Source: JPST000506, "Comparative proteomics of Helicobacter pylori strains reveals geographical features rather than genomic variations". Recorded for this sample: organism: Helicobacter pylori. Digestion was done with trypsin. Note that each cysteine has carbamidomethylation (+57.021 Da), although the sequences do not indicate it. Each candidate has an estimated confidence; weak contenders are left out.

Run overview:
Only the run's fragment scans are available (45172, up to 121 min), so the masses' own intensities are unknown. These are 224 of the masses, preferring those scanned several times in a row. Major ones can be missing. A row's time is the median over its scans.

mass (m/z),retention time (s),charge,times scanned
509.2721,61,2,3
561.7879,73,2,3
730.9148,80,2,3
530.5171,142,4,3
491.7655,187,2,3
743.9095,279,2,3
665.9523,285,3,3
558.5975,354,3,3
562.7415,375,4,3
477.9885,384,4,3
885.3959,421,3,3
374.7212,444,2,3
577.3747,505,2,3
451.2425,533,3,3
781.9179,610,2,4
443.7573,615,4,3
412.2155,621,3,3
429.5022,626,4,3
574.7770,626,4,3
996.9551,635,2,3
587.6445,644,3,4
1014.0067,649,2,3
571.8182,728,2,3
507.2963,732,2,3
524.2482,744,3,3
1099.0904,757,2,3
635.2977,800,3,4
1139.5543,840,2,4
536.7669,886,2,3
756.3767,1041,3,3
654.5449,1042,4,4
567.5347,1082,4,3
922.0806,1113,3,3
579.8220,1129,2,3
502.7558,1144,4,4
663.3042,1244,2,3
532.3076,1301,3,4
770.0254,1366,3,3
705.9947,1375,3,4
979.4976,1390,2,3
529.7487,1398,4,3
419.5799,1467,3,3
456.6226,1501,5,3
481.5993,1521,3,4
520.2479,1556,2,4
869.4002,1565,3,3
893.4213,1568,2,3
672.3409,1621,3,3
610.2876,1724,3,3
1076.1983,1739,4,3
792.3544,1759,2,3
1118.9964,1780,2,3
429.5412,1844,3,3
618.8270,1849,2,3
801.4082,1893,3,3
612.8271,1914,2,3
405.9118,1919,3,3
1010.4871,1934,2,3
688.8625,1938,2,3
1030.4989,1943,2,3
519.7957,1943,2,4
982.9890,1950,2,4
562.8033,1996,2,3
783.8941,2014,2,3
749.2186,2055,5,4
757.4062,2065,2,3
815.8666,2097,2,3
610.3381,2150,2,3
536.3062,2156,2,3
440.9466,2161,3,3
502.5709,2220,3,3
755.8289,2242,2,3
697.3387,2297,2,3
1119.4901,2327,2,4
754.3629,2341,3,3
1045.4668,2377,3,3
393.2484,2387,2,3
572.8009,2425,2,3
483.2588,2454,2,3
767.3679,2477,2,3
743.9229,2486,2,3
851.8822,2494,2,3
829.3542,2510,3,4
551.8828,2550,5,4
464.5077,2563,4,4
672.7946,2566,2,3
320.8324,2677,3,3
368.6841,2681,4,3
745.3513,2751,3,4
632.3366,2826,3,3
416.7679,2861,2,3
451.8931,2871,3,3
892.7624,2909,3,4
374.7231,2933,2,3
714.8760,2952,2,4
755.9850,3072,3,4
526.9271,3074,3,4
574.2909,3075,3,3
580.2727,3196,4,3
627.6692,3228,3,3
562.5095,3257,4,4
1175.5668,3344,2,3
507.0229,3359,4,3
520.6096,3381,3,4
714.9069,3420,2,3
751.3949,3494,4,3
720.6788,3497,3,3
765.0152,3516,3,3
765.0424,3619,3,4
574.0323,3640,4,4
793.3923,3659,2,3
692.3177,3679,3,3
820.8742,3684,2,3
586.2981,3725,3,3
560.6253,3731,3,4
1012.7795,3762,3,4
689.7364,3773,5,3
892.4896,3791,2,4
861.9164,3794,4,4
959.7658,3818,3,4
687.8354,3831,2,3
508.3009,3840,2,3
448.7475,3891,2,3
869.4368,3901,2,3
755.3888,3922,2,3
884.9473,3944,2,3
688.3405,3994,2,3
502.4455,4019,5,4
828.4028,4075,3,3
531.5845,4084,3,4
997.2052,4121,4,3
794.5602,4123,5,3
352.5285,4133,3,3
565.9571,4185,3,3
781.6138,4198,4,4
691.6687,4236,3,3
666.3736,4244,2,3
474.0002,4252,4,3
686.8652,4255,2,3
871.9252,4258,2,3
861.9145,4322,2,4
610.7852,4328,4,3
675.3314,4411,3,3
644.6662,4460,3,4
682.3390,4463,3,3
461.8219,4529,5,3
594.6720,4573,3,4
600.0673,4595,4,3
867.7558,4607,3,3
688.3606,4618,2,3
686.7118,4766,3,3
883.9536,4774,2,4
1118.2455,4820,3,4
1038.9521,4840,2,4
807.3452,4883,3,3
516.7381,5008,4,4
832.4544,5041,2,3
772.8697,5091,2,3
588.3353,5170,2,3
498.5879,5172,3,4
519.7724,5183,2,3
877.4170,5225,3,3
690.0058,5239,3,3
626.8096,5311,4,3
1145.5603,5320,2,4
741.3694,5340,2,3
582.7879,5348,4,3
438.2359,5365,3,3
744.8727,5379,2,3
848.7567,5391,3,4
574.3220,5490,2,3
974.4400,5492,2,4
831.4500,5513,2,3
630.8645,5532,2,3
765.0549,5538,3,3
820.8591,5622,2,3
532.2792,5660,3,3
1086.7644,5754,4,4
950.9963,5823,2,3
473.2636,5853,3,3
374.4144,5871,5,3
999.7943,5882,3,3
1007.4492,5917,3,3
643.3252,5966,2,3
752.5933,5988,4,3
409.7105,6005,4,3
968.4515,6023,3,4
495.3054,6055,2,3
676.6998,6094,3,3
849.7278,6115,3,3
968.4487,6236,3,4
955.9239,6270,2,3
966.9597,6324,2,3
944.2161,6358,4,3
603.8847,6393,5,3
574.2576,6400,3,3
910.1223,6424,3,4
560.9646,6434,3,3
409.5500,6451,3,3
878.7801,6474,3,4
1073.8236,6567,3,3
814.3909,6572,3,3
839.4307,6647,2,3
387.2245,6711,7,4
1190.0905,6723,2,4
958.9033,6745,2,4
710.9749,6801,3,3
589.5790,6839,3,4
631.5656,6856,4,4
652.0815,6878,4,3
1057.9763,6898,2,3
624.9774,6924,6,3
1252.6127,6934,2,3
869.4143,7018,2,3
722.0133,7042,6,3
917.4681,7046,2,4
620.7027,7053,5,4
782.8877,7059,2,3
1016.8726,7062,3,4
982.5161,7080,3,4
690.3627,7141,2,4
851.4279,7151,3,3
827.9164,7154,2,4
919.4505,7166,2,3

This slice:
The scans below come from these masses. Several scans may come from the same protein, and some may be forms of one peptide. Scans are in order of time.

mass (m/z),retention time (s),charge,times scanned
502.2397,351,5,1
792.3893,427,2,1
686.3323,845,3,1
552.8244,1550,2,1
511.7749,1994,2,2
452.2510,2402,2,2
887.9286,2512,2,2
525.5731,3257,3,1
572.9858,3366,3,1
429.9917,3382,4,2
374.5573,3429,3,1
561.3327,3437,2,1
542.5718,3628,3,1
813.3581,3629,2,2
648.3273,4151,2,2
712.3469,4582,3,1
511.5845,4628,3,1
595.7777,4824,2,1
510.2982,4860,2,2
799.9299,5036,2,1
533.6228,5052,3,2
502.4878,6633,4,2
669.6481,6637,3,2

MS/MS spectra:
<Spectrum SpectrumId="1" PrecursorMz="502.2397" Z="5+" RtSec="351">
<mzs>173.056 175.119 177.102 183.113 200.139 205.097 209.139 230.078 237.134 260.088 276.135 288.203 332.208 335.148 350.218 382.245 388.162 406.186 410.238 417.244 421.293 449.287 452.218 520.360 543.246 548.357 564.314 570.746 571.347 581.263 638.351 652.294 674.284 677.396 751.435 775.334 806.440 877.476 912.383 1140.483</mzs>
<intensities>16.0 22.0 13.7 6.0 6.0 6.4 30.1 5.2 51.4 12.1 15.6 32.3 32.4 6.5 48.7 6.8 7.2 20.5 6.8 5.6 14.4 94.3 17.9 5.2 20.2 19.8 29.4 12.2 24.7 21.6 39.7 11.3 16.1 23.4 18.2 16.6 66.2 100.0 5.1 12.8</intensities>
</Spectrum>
What each peak is: 175.119 [y1]; 335.148 [y2]; 406.186 [y3]; 543.246 [y4]; 674.284 [y5]; 775.334 [y6]; 912.383 [y7]; 1140.483 [y10]; 570.746 [y10²⁺]; 237.134 [b2]; 350.218 [b3]; 449.287 [b4]; 548.357 [b5]; 332.208 [b3-H2O]; 209.139 [a2]; 421.293 [a4]; 520.360 [a5]; 173.056 [internal GD]; 177.102 [internal GF-CO]; 205.097 [internal GF]; 230.078 [internal GDG]; 260.088 [internal SGD]; 276.135 [internal GFA]
First choice: HVIVVSGDGDGFAIGGNHTMHACR [very high, 99%]

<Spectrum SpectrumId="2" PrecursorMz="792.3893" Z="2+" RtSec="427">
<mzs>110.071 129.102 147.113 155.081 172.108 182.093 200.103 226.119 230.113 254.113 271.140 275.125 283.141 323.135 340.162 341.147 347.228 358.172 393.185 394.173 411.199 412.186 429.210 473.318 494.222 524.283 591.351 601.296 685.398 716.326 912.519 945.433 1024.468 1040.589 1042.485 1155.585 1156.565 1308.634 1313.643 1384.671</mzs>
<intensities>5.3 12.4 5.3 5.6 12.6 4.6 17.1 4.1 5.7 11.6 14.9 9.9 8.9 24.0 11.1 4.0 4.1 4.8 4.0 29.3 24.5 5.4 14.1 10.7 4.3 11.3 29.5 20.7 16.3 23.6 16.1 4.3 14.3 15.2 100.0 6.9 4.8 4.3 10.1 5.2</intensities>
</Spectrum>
What each peak is: 147.113 [y1]; 601.296 [y5]; 716.326 [y6]; 945.433 [y8]; 1042.485 [y9]; 1313.643 [y12]; 1384.671 [y13]; 200.103 [b2]; 271.140 [b3]; 358.172 [b4]; 429.210 [b5]; 129.102 [y1-H2O]; 1024.468 [y9-H2O]; 182.093 [b2-H2O]; 254.113 [b3-NH3]; 340.162 [b4-H2O]; 341.147 [b4-NH3]; 411.199 [b5-H2O]; 412.186 [b5-NH3]; 524.283 [b6-H2O]; 172.108 [a2]; 230.113 [internal TQ]
First choice: QAASAIPTQN[+0.9840]GSFYK [very high, 98%]

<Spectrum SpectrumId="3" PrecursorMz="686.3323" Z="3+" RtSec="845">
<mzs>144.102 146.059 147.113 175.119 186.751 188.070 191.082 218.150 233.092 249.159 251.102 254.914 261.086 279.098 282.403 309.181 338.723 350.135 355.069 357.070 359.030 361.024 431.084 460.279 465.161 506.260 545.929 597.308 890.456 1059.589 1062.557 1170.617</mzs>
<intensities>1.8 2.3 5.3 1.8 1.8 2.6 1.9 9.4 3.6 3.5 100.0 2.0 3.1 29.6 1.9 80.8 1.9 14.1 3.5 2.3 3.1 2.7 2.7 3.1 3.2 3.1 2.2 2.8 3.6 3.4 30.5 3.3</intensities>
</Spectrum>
What each peak is: 147.113 [y1]; 218.150 [y2]; 460.279 [y4]; 1059.589 [y9]; 279.098 [b2]; 350.135 [b3]; 465.161 [b4]; 1170.617 [y10-NH3]; 261.086 [b2-H2O]; 251.102 [a2]
First choice: DYADYLEQNNKKDELAK [high, 90%]

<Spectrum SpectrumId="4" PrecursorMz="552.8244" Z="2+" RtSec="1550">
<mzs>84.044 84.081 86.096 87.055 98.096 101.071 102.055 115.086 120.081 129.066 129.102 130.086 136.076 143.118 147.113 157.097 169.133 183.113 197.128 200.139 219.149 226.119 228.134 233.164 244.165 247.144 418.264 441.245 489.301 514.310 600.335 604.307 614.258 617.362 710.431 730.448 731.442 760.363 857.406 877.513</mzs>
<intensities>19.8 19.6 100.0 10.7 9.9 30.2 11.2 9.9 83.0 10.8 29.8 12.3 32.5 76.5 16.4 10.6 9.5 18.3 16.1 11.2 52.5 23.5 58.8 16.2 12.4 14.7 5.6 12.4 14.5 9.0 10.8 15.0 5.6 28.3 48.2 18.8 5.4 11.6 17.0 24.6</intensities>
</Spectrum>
What each peak is: 147.113 [y1]; 418.264 [y4]; 489.301 [y5]; 617.362 [y6]; 730.448 [y7]; 877.513 [y8]; 129.066 [b2]; 228.134 [b3]; 129.102 [y1-H2O]; 130.086 [y1-NH3]; 600.335 [y6-NH3]; 101.071 [a2]; 200.139 [a3]; 219.149 [internal VF-CO]; 247.144 [internal VF]; 84.044 [immonium Q-NH3]; 84.081 [immonium K-NH3]; 86.096 [immonium L/I]; 120.081 [immonium F]
First choice: GAVFIQASLAK [very high, 99%]

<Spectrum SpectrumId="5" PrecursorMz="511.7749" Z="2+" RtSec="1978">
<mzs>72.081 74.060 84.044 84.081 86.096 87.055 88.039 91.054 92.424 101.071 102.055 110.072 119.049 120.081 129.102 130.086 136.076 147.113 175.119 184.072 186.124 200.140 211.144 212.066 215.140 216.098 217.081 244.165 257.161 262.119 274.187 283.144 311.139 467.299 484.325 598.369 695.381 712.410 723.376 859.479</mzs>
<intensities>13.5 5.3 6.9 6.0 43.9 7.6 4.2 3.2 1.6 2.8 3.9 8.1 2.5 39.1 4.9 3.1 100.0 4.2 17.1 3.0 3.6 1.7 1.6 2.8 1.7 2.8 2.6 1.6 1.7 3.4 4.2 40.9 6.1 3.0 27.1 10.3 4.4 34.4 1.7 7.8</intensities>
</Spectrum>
What each peak is: 175.119 [y1]; 274.187 [y2]; 484.325 [y4]; 598.369 [y5]; 712.410 [y6]; 859.479 [y7]; 311.139 [b2]; 257.161 [y2-NH3]; 467.299 [y4-NH3]; 695.381 [y6-NH3]; 283.144 [a2]; 211.144 [internal PL]; 262.119 [internal FN]; 72.081 [immonium V]; 86.096 [immonium L/I]; 87.055 [immonium N]; 120.081 [immonium F]; 136.076 [immonium Y]
First choice: YFNNPLVR [very high, 99%]

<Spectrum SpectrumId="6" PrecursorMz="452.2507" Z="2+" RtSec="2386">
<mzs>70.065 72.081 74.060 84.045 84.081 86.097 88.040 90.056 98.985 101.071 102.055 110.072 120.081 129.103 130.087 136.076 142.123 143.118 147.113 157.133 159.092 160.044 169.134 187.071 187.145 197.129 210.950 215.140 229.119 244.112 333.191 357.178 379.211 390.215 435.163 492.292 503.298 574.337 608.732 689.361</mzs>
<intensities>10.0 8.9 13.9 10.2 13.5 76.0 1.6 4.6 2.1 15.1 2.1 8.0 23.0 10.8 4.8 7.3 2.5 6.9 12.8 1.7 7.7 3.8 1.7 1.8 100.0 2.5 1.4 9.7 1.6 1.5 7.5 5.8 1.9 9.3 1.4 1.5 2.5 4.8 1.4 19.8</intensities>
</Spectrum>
What each peak is: 147.113 [y1]; 333.191 [y2]; 390.215 [y3]; 503.298 [y4]; 574.337 [y5]; 689.361 [y6]; 215.140 [b2]; 129.103 [y1-H2O]; 130.087 [y1-NH3]; 197.129 [b2-H2O]; 74.060 [a1]; 187.145 [a2]; 187.071 [internal DA]; 229.119 [internal ID]; 357.178 [internal DALG]; 84.081 [immonium K-NH3]; 86.097 [immonium L/I]; 88.040 [immonium D]; 159.092 [immonium W]
First choice: TIDALGWK [very high, 99%]

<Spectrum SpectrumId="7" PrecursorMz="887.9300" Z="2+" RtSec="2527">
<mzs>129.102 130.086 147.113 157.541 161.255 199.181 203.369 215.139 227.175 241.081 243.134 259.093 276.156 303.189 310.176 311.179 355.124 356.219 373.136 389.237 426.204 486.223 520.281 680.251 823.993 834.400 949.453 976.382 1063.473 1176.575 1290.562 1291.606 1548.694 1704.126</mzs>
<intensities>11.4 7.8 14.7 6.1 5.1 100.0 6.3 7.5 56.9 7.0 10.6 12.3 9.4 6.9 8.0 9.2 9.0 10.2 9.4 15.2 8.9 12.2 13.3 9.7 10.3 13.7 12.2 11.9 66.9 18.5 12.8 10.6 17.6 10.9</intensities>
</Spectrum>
What each peak is: 147.113 [y1]; 276.156 [y2]; 389.237 [y3]; 520.281 [y4]; 834.400 [y7]; 1063.473 [y9]; 1176.575 [y10]; 1548.694 [y13]; 227.175 [b2]; 356.219 [b3]; 129.102 [y1-H2O]; 130.086 [y1-NH3]; 199.181 [a2]; 215.139 [internal IE-CO]; 241.081 [internal EE-H2O]; 243.134 [internal IE]; 259.093 [internal EE]; 355.124 [internal EEN-H2O]; 373.136 [internal EEN]; 486.223 [internal IEEN]
First choice: IIEENLNDENAMLEK [high, 95%]

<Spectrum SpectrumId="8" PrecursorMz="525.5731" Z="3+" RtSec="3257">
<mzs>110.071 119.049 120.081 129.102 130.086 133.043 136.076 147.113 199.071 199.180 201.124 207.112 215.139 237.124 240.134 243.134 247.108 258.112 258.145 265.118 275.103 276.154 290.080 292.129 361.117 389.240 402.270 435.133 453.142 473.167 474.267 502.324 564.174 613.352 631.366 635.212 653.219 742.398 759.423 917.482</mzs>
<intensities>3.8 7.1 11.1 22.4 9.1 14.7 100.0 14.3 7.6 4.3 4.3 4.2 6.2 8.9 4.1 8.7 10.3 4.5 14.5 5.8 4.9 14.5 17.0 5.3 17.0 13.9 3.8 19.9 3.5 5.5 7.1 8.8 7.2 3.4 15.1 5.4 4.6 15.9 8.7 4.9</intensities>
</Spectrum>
What each peak is: 147.113 [y1]; 276.154 [y2]; 389.240 [y3]; 502.324 [y4]; 631.366 [y5]; 759.423 [y6]; 453.142 [b3]; 653.219 [b5]; 129.102 [y1-H2O]; 130.086 [y1-NH3]; 258.145 [y2-H2O]; 613.352 [y5-H2O]; 742.398 [y6-NH3]; 275.103 [b2-H2O]; 435.133 [b3-H2O]; 564.174 [b4-H2O]; 635.212 [b5-H2O]; 265.118 [a2]; 215.139 [internal EI-CO]; 243.134 [internal EI]; 290.080 [internal CE]; 292.129 [internal YQ]; 361.117 [internal CEA]; 133.043 [immonium C(cam)]; 136.076 [immonium Y]
First choice: EYCEAYQEIIEK [very high, 99%]

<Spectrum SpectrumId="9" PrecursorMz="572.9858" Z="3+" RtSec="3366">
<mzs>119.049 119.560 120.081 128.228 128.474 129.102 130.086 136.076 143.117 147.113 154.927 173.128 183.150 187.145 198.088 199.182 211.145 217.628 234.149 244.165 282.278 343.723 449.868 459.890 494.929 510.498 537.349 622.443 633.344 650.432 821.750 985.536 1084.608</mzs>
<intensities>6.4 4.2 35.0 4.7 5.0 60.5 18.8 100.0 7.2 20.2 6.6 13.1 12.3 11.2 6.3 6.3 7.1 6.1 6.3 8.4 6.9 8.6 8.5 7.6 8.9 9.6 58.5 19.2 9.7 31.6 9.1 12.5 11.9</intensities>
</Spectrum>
What each peak is: 147.113 [y1]; 234.149 [y2]; 633.344 [y5]; 537.349 [b5]; 650.432 [b6]; 985.536 [b9]; 1084.608 [b10]; 129.102 [y1-H2O]; 130.086 [y1-NH3]; 622.443 [a6]; 183.150 [internal LP-CO]; 211.145 [internal LP]; 136.076 [immonium Y]
First choice: RLPLGLYDGVHVYSK [high, 90%]

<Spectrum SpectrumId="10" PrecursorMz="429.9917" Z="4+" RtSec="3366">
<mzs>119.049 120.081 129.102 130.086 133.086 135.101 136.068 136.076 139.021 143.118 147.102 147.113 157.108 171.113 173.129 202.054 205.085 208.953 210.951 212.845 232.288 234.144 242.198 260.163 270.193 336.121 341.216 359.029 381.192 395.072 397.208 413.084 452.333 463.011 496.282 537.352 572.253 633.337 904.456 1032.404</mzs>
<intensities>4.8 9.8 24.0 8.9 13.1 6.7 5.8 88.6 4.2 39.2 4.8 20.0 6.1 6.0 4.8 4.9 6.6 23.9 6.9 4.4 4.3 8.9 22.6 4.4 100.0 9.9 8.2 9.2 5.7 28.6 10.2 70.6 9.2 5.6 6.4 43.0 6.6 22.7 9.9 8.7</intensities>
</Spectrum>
Same neutral mass as scan 9, in a different charge state and at about the same time. The peaks in common include scan 9's b5, y1, y2 and y5.
What each peak is: 147.113 [y1]; 234.144 [y2]; 397.208 [y3]; 496.282 [y4]; 633.337 [y5]; 904.456 [y8]; 270.193 [b2]; 537.352 [b5]; 129.102 [y1-H2O]; 130.086 [y1-NH3]; 242.198 [a2]; 143.118 [internal LG-CO]; 171.113 [internal LG]; 336.121 [internal YDG]; 136.076 [immonium Y]
First choice: RLPLGLYDGVHVYSK [very high, 99%]

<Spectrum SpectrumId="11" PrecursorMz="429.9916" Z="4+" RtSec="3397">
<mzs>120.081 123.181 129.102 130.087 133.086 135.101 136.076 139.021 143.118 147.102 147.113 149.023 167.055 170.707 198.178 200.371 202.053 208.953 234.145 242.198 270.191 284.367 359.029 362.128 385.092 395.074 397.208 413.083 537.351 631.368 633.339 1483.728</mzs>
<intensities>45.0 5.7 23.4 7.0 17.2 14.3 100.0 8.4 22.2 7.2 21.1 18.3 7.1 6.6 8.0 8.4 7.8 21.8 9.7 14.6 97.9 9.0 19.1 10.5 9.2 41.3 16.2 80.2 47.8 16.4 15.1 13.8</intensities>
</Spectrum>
The same precursor as scan 10. Shared peaks include scan 10's b2, b5, y1, y2, y3 and y5.
What each peak is: 147.113 [y1]; 234.145 [y2]; 397.208 [y3]; 633.339 [y5]; 270.191 [b2]; 537.351 [b5]; 129.102 [y1-H2O]; 130.087 [y1-NH3]; 242.198 [a2]; 136.076 [immonium Y]
First choice: RLPLGLYDGVHVYSK [high, 90%]

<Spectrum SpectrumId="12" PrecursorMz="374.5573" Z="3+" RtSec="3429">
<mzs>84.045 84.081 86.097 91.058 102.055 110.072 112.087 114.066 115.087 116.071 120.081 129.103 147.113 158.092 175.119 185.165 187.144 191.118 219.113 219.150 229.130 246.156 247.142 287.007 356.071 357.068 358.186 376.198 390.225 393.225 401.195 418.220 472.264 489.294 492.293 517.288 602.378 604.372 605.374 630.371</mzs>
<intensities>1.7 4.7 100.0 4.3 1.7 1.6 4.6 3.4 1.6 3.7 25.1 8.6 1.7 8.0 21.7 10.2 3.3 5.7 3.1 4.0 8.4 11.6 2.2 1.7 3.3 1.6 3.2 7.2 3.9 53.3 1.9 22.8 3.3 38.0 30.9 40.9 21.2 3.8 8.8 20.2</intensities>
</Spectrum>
What each peak is: 175.119 [y1]; 246.156 [y2]; 393.225 [y3]; 492.293 [y4]; 605.374 [y5]; 418.220 [b4]; 517.288 [b5]; 630.371 [b6]; 158.092 [y1-NH3]; 229.130 [y2-NH3]; 376.198 [y3-NH3]; 401.195 [b4-NH3]; 390.225 [a4]; 489.294 [a5]; 602.378 [a6]; 191.118 [internal FA-CO]; 219.113 [internal FA]; 219.150 [internal VF-CO]; 247.142 [internal VF]; 86.097 [immonium L/I]; 112.087 [immonium R-NH3]; 120.081 [immonium F]
First choice: RFGGVLVFAR [very high, 99%]

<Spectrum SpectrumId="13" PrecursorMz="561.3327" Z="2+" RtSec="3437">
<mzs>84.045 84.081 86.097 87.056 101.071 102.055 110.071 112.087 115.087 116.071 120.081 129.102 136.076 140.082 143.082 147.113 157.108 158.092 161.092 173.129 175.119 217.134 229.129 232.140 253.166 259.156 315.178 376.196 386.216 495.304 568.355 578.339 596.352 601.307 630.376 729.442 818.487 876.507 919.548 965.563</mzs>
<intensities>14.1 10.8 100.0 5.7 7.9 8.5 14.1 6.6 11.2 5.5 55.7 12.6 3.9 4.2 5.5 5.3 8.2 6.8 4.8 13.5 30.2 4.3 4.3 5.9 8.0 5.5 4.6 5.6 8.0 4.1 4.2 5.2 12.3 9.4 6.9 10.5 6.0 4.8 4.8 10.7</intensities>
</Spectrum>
What each peak is: 175.119 [y1]; 818.487 [y8]; 965.563 [y9]; 630.376 [b6]; 729.442 [b7]; 876.507 [b8]; 157.108 [y1-H2O]; 158.092 [y1-NH3]; 229.129 [y2-NH3]; 376.196 [y3-NH3]; 86.097 [immonium L/I]; 112.087 [immonium R-NH3]; 120.081 [immonium F]
First choice: RFGGVLVFAR [very high, 99%]

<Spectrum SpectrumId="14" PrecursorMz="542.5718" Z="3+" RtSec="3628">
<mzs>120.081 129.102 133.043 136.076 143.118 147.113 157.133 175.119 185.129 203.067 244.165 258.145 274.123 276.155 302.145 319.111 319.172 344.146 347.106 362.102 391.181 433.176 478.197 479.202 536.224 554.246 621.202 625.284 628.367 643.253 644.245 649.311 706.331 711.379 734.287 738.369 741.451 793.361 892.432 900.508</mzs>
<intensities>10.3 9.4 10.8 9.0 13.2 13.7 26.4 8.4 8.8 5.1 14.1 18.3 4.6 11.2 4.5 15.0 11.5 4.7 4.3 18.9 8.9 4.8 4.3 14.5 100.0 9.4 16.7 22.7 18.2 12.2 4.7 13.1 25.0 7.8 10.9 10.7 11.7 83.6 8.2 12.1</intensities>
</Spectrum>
What each peak is: 175.119 [y1]; 319.172 [y3]; 479.202 [y4]; 536.224 [y5]; 649.311 [y6]; 706.331 [y7]; 793.361 [y8]; 892.432 [y9]; 362.102 [b3]; 621.202 [b5]; 734.287 [b6]; 302.145 [y3-NH3]; 258.145 [internal SGI]; 274.123 [internal CL]; 133.043 [immonium C(cam)]
First choice: MDDVCLVSGIGCSGR [very high, 99%]

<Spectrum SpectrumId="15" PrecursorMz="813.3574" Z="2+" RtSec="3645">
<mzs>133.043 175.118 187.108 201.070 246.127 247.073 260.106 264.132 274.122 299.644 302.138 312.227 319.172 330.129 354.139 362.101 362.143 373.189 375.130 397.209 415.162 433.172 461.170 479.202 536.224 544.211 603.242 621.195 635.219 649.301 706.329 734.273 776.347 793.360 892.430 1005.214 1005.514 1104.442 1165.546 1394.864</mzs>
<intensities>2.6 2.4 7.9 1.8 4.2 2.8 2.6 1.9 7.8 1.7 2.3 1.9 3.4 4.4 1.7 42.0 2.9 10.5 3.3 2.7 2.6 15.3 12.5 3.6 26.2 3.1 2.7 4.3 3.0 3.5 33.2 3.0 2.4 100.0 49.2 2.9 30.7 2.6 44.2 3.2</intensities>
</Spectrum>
The same neutral mass as scan 14, in a different charge state and at about the same time. Recurring here: that scan's y1, y3, y4, y5, y6, y7, y8 and y9.
What each peak is: 175.118 [y1]; 319.172 [y3]; 479.202 [y4]; 536.224 [y5]; 649.301 [y6]; 706.329 [y7]; 793.360 [y8]; 892.430 [y9]; 1005.514 [y10]; 1165.546 [y11]; 247.073 [b2]; 362.101 [b3]; 461.170 [b4]; 621.195 [b5]; 433.172 [a4]; 187.108 [internal VS]; 246.127 [internal CL-CO]; 260.106 [internal VC]; 274.122 [internal CL]; 330.129 [internal DDV]; 373.189 [internal VCL]; 375.130 [internal DVC]; 133.043 [immonium C(cam)]
First choice: MDDVCLVSGIGCSGR [very high, 99%]

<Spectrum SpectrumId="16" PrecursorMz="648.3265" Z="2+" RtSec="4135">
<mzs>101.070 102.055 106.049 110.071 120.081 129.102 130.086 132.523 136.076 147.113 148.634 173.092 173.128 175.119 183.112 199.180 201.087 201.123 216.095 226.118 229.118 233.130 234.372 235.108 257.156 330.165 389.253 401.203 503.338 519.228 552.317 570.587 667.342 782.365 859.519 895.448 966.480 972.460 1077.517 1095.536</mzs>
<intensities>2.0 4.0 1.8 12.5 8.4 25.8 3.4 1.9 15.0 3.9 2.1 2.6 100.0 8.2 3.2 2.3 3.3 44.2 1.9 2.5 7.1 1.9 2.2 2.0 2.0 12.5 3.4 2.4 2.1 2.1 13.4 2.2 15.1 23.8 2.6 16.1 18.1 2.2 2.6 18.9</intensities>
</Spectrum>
What each peak is: 175.119 [y1]; 389.253 [y3]; 552.317 [y4]; 667.342 [y5]; 782.365 [y6]; 895.448 [y7]; 966.480 [y8]; 1095.536 [y9]; 201.123 [b2]; 330.165 [b3]; 401.203 [b4]; 1077.517 [y9-H2O]; 183.112 [b2-H2O]; 173.128 [a2]; 173.092 [internal EA-CO]; 201.087 [internal EA]; 229.118 [internal LD]; 102.055 [immonium E]; 136.076 [immonium Y]
First choice: SIEALDDYTIR [very high, 99%]

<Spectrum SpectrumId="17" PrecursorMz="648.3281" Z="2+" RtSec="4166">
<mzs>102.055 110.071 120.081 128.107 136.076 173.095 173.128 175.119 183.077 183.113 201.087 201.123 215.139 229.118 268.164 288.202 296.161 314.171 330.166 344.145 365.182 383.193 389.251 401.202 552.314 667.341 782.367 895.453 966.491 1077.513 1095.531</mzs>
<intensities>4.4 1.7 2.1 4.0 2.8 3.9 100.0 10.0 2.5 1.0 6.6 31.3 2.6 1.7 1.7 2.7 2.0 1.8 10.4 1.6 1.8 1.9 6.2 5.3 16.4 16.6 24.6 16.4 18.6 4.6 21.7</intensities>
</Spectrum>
Same precursor as scan 16. Shared peaks include that scan's y1, y3, y4, y5, y6, y7, y8 and y9.
What each peak is: 175.119 [y1]; 288.202 [y2]; 389.251 [y3]; 552.314 [y4]; 667.341 [y5]; 782.367 [y6]; 895.453 [y7]; 966.491 [y8]; 1095.531 [y9]; 201.123 [b2]; 330.166 [b3]; 401.202 [b4]; 1077.513 [y9-H2O]; 183.113 [b2-H2O]; 383.193 [b4-H2O]; 173.128 [a2]; 183.077 [internal EA-H2O]; 201.087 [internal EA]; 215.139 [internal TI]; 229.118 [internal LD]; 296.161 [internal IEA-H2O]; 314.171 [internal IEA]; 344.145 [internal LDD]; 102.055 [immonium E]; 136.076 [immonium Y]
First choice: SIEALDDYTIR [very high, 99%]

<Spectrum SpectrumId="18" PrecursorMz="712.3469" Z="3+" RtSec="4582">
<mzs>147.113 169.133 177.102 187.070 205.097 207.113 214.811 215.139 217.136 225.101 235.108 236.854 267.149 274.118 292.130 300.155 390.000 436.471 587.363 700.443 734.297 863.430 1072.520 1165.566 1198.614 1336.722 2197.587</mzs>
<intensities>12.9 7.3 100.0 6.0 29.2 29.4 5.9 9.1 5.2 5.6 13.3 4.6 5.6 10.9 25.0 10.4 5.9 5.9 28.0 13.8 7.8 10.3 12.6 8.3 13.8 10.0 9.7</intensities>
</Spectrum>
What each peak is: 147.113 [y1]; 587.363 [y5]; 700.443 [y6]; 1198.614 [y10]; 205.097 [b2]; 292.130 [b3]; 274.118 [b3-H2O]; 177.102 [a2]; 207.113 [internal FS-CO]; 225.101 [internal HS]; 235.108 [internal FS]
First choice: GFSFFDVHSNCHINLGRK [high, 90%]

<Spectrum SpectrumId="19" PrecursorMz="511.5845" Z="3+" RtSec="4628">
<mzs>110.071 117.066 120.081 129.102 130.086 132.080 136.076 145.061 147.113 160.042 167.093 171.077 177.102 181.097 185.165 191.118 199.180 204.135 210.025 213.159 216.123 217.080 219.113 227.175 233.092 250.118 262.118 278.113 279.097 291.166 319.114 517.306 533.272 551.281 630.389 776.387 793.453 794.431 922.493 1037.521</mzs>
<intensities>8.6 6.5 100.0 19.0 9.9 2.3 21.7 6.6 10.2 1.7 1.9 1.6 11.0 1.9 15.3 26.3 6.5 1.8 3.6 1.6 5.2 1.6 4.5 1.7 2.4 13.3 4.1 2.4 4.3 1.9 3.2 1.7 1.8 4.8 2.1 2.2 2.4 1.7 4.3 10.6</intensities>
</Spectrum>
What each peak is: 147.113 [y1]; 517.306 [y4]; 630.389 [y5]; 793.453 [y6]; 922.493 [y7]; 1037.521 [y8]; 219.113 [b2]; 129.102 [y1-H2O]; 130.086 [y1-NH3]; 191.118 [a2]; 250.118 [internal NY-CO]; 262.118 [internal FN]; 278.113 [internal NY]; 279.097 [internal YD]; 120.081 [immonium F]; 136.076 [immonium Y]
First choice: AFNYDEYLRVDK [very high, 99%]

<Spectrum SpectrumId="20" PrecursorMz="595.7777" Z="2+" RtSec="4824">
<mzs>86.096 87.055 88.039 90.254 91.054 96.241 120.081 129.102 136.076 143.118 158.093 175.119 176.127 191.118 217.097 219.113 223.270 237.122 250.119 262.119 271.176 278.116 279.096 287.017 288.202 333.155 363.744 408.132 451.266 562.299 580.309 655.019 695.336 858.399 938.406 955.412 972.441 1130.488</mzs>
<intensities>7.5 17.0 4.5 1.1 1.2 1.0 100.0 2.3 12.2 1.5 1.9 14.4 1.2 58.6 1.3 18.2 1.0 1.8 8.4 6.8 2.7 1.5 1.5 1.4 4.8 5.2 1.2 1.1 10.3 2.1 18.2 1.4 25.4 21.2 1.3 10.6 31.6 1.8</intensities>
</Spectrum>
Against scan 19, this peptide measures about 342.19 Da lighter. Recurring here: that scan's b2. Shifted by that mass: scan 19's y4 to 175.119 (y1 here), y5 to 288.202 (y2 here), y6 to 451.266 (y3 here), y7 to 580.309 (y4 here), y8 to 695.336 (y5 here).
What each peak is: 175.119 [y1]; 288.202 [y2]; 451.266 [y3]; 580.309 [y4]; 695.336 [y5]; 858.399 [y6]; 972.441 [y7]; 219.113 [b2]; 333.155 [b3]; 158.093 [y1-NH3]; 271.176 [y2-NH3]; 562.299 [y4-H2O]; 955.412 [y7-NH3]; 191.118 [a2]; 250.119 [internal NY-CO]; 262.119 [internal FN]; 278.116 [internal NY]; 279.096 [internal YD]; 86.096 [immonium L/I]; 87.055 [immonium N]; 88.039 [immonium D]; 120.081 [immonium F]; 136.076 [immonium Y]
First choice: AFNYDEYLR [very high, 99%]

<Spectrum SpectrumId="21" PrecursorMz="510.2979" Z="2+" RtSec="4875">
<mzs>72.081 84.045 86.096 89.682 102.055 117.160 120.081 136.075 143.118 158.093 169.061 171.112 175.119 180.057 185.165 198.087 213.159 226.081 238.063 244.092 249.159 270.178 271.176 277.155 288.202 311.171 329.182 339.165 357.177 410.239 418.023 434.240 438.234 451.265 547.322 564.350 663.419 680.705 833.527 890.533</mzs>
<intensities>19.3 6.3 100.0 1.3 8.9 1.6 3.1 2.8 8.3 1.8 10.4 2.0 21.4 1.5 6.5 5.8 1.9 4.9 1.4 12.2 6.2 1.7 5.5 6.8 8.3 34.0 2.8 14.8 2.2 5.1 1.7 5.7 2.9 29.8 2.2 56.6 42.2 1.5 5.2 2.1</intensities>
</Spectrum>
What each peak is: 175.119 [y1]; 288.202 [y2]; 451.265 [y3]; 564.350 [y4]; 663.419 [y5]; 833.527 [y7]; 244.092 [b3]; 357.177 [b4]; 158.093 [y1-NH3]; 271.176 [y2-NH3]; 434.240 [y3-NH3]; 547.322 [y4-NH3]; 169.061 [b2-H2O]; 226.081 [b3-H2O]; 339.165 [b4-H2O]; 438.234 [b5-H2O]; 102.055 [a1]; 329.182 [a4]; 143.118 [internal GL-CO]; 171.112 [internal GL]; 185.165 [internal LV-CO]; 213.159 [internal LV]; 249.159 [internal IY-CO]; 277.155 [internal IY]; 72.081 [immonium V]; 84.045 [immonium E-H2O]; 86.096 [immonium L/I]; 136.075 [immonium Y]
First choice: EGGLVIYLR [very high, 99%]

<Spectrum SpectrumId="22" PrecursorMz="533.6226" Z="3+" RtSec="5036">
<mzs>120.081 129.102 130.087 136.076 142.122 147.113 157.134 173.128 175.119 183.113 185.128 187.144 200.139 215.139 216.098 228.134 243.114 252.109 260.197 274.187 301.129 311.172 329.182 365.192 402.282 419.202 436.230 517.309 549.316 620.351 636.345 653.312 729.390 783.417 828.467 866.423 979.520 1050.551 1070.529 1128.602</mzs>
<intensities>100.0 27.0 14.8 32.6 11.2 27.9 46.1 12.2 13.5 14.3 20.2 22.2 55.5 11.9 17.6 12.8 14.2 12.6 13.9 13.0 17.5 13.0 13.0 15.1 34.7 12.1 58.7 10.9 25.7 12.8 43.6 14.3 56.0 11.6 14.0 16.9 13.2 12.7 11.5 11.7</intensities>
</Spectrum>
What each peak is: 147.113 [y1]; 260.197 [y2]; 653.312 [y5]; 866.423 [y7]; 979.520 [y8]; 1050.551 [y9]; 185.128 [b2]; 549.316 [b5]; 620.351 [b6]; 129.102 [y1-H2O]; 130.087 [y1-NH3]; 157.134 [a2]; 365.192 [internal INH]; 136.076 [immonium Y]
First choice: LAINHAINVDDYIK [very high, 99%]
Probably co-isolated: NLYHSEAFSINFR/3 at m/z 533.26, with 175.119 [y1]; 228.134 [b2]; 436.230 [y3]; 636.345 [y5]; 783.417 [y6]; 1070.529 [y9]

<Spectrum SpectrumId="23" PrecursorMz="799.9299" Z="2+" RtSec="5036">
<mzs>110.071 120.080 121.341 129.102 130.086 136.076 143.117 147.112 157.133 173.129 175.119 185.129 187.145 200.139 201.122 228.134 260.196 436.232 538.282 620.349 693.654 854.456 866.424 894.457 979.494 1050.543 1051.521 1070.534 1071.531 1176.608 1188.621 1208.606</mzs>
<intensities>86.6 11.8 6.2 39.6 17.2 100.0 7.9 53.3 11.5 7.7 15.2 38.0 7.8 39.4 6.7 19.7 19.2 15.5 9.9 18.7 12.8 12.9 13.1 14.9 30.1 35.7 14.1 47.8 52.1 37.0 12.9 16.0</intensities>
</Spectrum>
The same neutral mass as scan 22, at another charge and at about the same time. Recurring here: scan 22's b2, b6, y1, y2, y7 and y9.
What each peak is: 147.112 [y1]; 260.196 [y2]; 538.282 [y4]; 866.424 [y7]; 1050.543 [y9]; 185.129 [b2]; 620.349 [b6]; 129.102 [y1-H2O]; 130.086 [y1-NH3]; 157.133 [a2]; 200.139 [internal IN-CO]; 228.134 [internal IN]; 436.232 [internal AINH]; 110.071 [immonium H]; 136.076 [immonium Y]
First choice: LAINHAINVDDYIK [very high, 99%]

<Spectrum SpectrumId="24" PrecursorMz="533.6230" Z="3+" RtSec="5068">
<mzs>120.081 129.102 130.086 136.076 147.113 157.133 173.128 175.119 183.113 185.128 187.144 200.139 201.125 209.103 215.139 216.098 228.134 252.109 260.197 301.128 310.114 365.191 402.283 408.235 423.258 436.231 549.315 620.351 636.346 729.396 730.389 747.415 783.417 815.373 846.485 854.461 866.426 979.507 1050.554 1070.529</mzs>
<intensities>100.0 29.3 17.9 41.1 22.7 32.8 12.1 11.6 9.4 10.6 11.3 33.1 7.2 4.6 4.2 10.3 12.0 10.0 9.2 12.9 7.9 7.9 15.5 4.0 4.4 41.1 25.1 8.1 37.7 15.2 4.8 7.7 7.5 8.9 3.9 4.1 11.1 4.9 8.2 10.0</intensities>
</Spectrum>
The same precursor as scan 22. The peaks in common include that scan's b2, b5, b6, y1, y2, y7, y8 and y9.
What each peak is: 147.113 [y1]; 260.197 [y2]; 423.258 [y3]; 866.426 [y7]; 979.507 [y8]; 1050.554 [y9]; 185.128 [b2]; 549.315 [b5]; 620.351 [b6]; 129.102 [y1-H2O]; 130.086 [y1-NH3]; 157.133 [a2]; 365.191 [internal INH]; 136.076 [immonium Y]
First choice: LAINHAINVDDYIK [very high, 99%]
Probably co-isolated: NLYHSEAFSINFR/3 at m/z 533.26, with 175.119 [y1]; 228.134 [b2]; 436.231 [y3]; 636.346 [y5]; 783.417 [y6]; 815.373 [b7]; 1070.529 [y9]

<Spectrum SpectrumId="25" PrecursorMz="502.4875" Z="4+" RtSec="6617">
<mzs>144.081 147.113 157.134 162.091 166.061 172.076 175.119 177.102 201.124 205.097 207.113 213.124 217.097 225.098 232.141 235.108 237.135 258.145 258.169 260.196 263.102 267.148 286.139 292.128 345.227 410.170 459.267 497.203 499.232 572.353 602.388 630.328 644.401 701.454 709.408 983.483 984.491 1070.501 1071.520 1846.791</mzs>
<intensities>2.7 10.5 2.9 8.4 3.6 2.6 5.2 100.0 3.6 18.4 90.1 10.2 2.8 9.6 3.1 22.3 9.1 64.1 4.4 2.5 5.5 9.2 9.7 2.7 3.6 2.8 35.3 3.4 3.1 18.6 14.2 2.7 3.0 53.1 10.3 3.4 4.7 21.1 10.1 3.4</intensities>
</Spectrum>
Against scan 18, this peptide measures about 128.10 Da lighter. Shared peaks include that scan's b2 and b3. Moved by the same mass: scan 18's y5 to 459.267 (y4 here), y6 to 572.353 (y5 here), y10 to 1070.501 (y9 here).
What each peak is: 175.119 [y1]; 232.141 [y2]; 345.227 [y3]; 459.267 [y4]; 572.353 [y5]; 709.408 [y6]; 983.483 [y8]; 1070.501 [y9]; 205.097 [b2]; 292.128 [b3]; 177.102 [a2]; 410.170 [internal FFD]; 497.203 [internal SFFD]; 499.232 [internal FDVH]
First choice: GFSFFDVHSNCHINLGR [very high, 99%]

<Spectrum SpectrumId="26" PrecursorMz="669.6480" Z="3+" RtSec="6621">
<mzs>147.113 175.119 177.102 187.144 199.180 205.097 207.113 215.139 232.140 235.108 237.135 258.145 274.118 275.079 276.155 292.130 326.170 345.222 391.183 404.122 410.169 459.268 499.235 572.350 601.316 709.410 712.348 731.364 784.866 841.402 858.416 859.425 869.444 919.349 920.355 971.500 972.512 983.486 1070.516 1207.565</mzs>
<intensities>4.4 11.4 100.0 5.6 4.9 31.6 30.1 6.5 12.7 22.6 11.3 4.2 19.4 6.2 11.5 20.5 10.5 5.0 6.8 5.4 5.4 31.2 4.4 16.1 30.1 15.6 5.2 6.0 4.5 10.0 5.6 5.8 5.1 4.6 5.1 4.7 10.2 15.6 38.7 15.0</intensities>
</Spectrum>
The same neutral mass as scan 25, at another charge and at about the same time. Recurring here: scan 25's y1, y2, y3, y4, y5, y6, y8 and y9.
What each peak is: 175.119 [y1]; 232.140 [y2]; 345.222 [y3]; 459.268 [y4]; 572.350 [y5]; 709.410 [y6]; 869.444 [y7]; 983.486 [y8]; 1070.516 [y9]; 1207.565 [y10]; 784.866 [y13²⁺]; 858.416 [y14²⁺]; 205.097 [b2]; 292.130 [b3]; 274.118 [b3-H2O]; 177.102 [a2]; 207.113 [internal FS-CO]; 235.108 [internal FS]; 237.135 [internal VH]; 410.169 [internal FFD]
First choice: GFSFFDVHSNCHINLGR [very high, 99%]
Probably co-isolated: CNEPSSPFLIQEPLDEK/3 at m/z 668.32, with 147.113 [y1]; 275.079 [b2]; 276.155 [y2]; 391.183 [y3]; 404.122 [b3]; 601.316 [y5]; 971.500 [y8]

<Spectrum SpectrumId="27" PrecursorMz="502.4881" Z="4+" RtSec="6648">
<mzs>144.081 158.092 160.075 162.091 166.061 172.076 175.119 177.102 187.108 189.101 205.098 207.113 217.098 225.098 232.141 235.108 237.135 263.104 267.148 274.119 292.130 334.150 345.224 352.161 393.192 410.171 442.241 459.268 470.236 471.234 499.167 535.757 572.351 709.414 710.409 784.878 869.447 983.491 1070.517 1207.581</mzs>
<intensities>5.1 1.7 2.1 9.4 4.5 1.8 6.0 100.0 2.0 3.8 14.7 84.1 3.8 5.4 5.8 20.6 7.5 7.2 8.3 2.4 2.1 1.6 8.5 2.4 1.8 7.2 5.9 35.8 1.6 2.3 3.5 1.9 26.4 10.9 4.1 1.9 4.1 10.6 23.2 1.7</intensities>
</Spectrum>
Same neutral mass as scan 26, in a different charge state and at about the same time. The peaks in common include that scan's y4, y5, y6, y7, y8, y9, y10 and y13²⁺.
What each peak is: 175.119 [y1]; 232.141 [y2]; 345.224 [y3]; 459.268 [y4]; 572.351 [y5]; 709.414 [y6]; 869.447 [y7]; 983.491 [y8]; 1070.517 [y9]; 535.757 [y9²⁺]; 1207.581 [y10]; 784.878 [y13²⁺]; 205.098 [b2]; 292.130 [b3]; 158.092 [y1-NH3]; 442.241 [y4-NH3]; 274.119 [b3-H2O]; 177.102 [a2]; 207.113 [internal FS-CO]; 217.098 [internal FS-H2O]; 225.098 [internal HS]; 235.108 [internal FS]; 237.135 [internal VH]; 263.104 [internal FD]; 352.161 [internal DVH]; 410.171 [internal FFD]
First choice: GFSFFDVHSNCHINLGR [very high, 99%]

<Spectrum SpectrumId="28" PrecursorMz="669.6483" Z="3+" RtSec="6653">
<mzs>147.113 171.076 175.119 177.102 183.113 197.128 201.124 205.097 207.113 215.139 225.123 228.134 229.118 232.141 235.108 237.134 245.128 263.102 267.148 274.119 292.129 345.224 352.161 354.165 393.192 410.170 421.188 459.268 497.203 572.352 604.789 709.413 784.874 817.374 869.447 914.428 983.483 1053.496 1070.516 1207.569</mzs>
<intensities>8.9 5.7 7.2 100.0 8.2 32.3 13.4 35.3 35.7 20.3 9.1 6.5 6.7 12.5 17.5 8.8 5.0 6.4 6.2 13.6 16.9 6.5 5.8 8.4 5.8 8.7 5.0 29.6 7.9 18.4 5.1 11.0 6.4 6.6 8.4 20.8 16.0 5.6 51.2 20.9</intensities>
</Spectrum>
Same neutral mass as scan 27, at another charge and at about the same time. Shared peaks include scan 27's y4, y5, y6, y7, y8, y9, y10 and y13²⁺.
What each peak is: 175.119 [y1]; 232.141 [y2]; 345.224 [y3]; 459.268 [y4]; 572.352 [y5]; 709.413 [y6]; 869.447 [y7]; 983.483 [y8]; 1070.516 [y9]; 1207.569 [y10]; 784.874 [y13²⁺]; 205.097 [b2]; 292.129 [b3]; 1053.496 [y9-NH3]; 274.119 [b3-H2O]; 421.188 [b4-H2O]; 177.102 [a2]; 207.113 [internal FS-CO]; 228.134 [internal IN]; 235.108 [internal FS]; 237.134 [internal VH]; 263.102 [internal FD]; 352.161 [internal DVH]; 410.170 [internal FFD]; 497.203 [internal SFFD]
First choice: GFSFFDVHSNCHINLGR [very high, 99%]

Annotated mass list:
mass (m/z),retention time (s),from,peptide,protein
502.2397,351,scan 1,HVIVVSGDGDGFAIGGNHTMHACR,korB
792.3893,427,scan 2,QAASAIPTQN[+0.9840]GSFYK,ABC transporter substrate-binding protein (A0A7K1NYG6)
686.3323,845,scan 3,DYADYLEQNNKKDELAK,ABC transporter substrate-binding protein (A0A7K1NYG6)
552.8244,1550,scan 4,GAVFIQASLAK,ABC transporter substrate-binding protein (A0A7K1NYG6)
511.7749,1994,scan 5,YFNNPLVR,a variant or close relative of ABC transporter substrate-binding protein (A0A7K1NYG6)
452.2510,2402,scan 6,TIDALGWK,korB
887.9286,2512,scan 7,IIEENLNDENAMLEK,trpA
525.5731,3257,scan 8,EYCEAYQEIIEK,korB
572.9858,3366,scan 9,RLPLGLYDGVHVYSK,ABC transporter permease (A0AAE7DUA4)
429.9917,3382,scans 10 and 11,RLPLGLYDGVHVYSK,ABC transporter permease (A0AAE7DUA4)
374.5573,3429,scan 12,RFGGVLVFAR,ABC transporter substrate-binding protein (A0A7K1NYG6)
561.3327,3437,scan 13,RFGGVLVFAR,ABC transporter substrate-binding protein (A0A7K1NYG6)
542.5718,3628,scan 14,MDDVCLVSGIGCSGR,korB
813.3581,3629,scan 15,MDDVCLVSGIGCSGR,korB
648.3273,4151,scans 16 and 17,SIEALDDYTIR,ABC transporter substrate-binding protein (A0A7K1NYG6)
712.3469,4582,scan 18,GFSFFDVHSNCHINLGRK,korB
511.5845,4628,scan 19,AFNYDEYLRVDK,korB
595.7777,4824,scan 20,AFNYDEYLR,korB
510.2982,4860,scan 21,EGGLVIYLR,ribA
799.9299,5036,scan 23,LAINHAINVDDYIK,ABC transporter substrate-binding protein (A0A7K1NYG6)
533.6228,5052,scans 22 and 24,LAINHAINVDDYIK,ABC transporter substrate-binding protein (A0A7K1NYG6)
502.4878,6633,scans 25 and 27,GFSFFDVHSNCHINLGR,korB
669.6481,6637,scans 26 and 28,GFSFFDVHSNCHINLGR,korB

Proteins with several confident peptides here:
- Scans 1, 6, 8, 14, 15, 18, 19, 20, 25, 26, 27 and 28: 8 peptides of 2-oxoglutarate ferredoxin oxidoreductase subunit beta (korB, A0A024BZG2). These scans cover residues 2-13, 34-56, 88-111, 192-209 and 257-268 of its 273 residues.
- Scans 2, 3, 4, 5, 12, 13, 16, 17, 22, 23 and 24: 7 peptides of ABC transporter substrate-binding protein (F7218_00975, A0A7K1NYG6) or of its close relatives.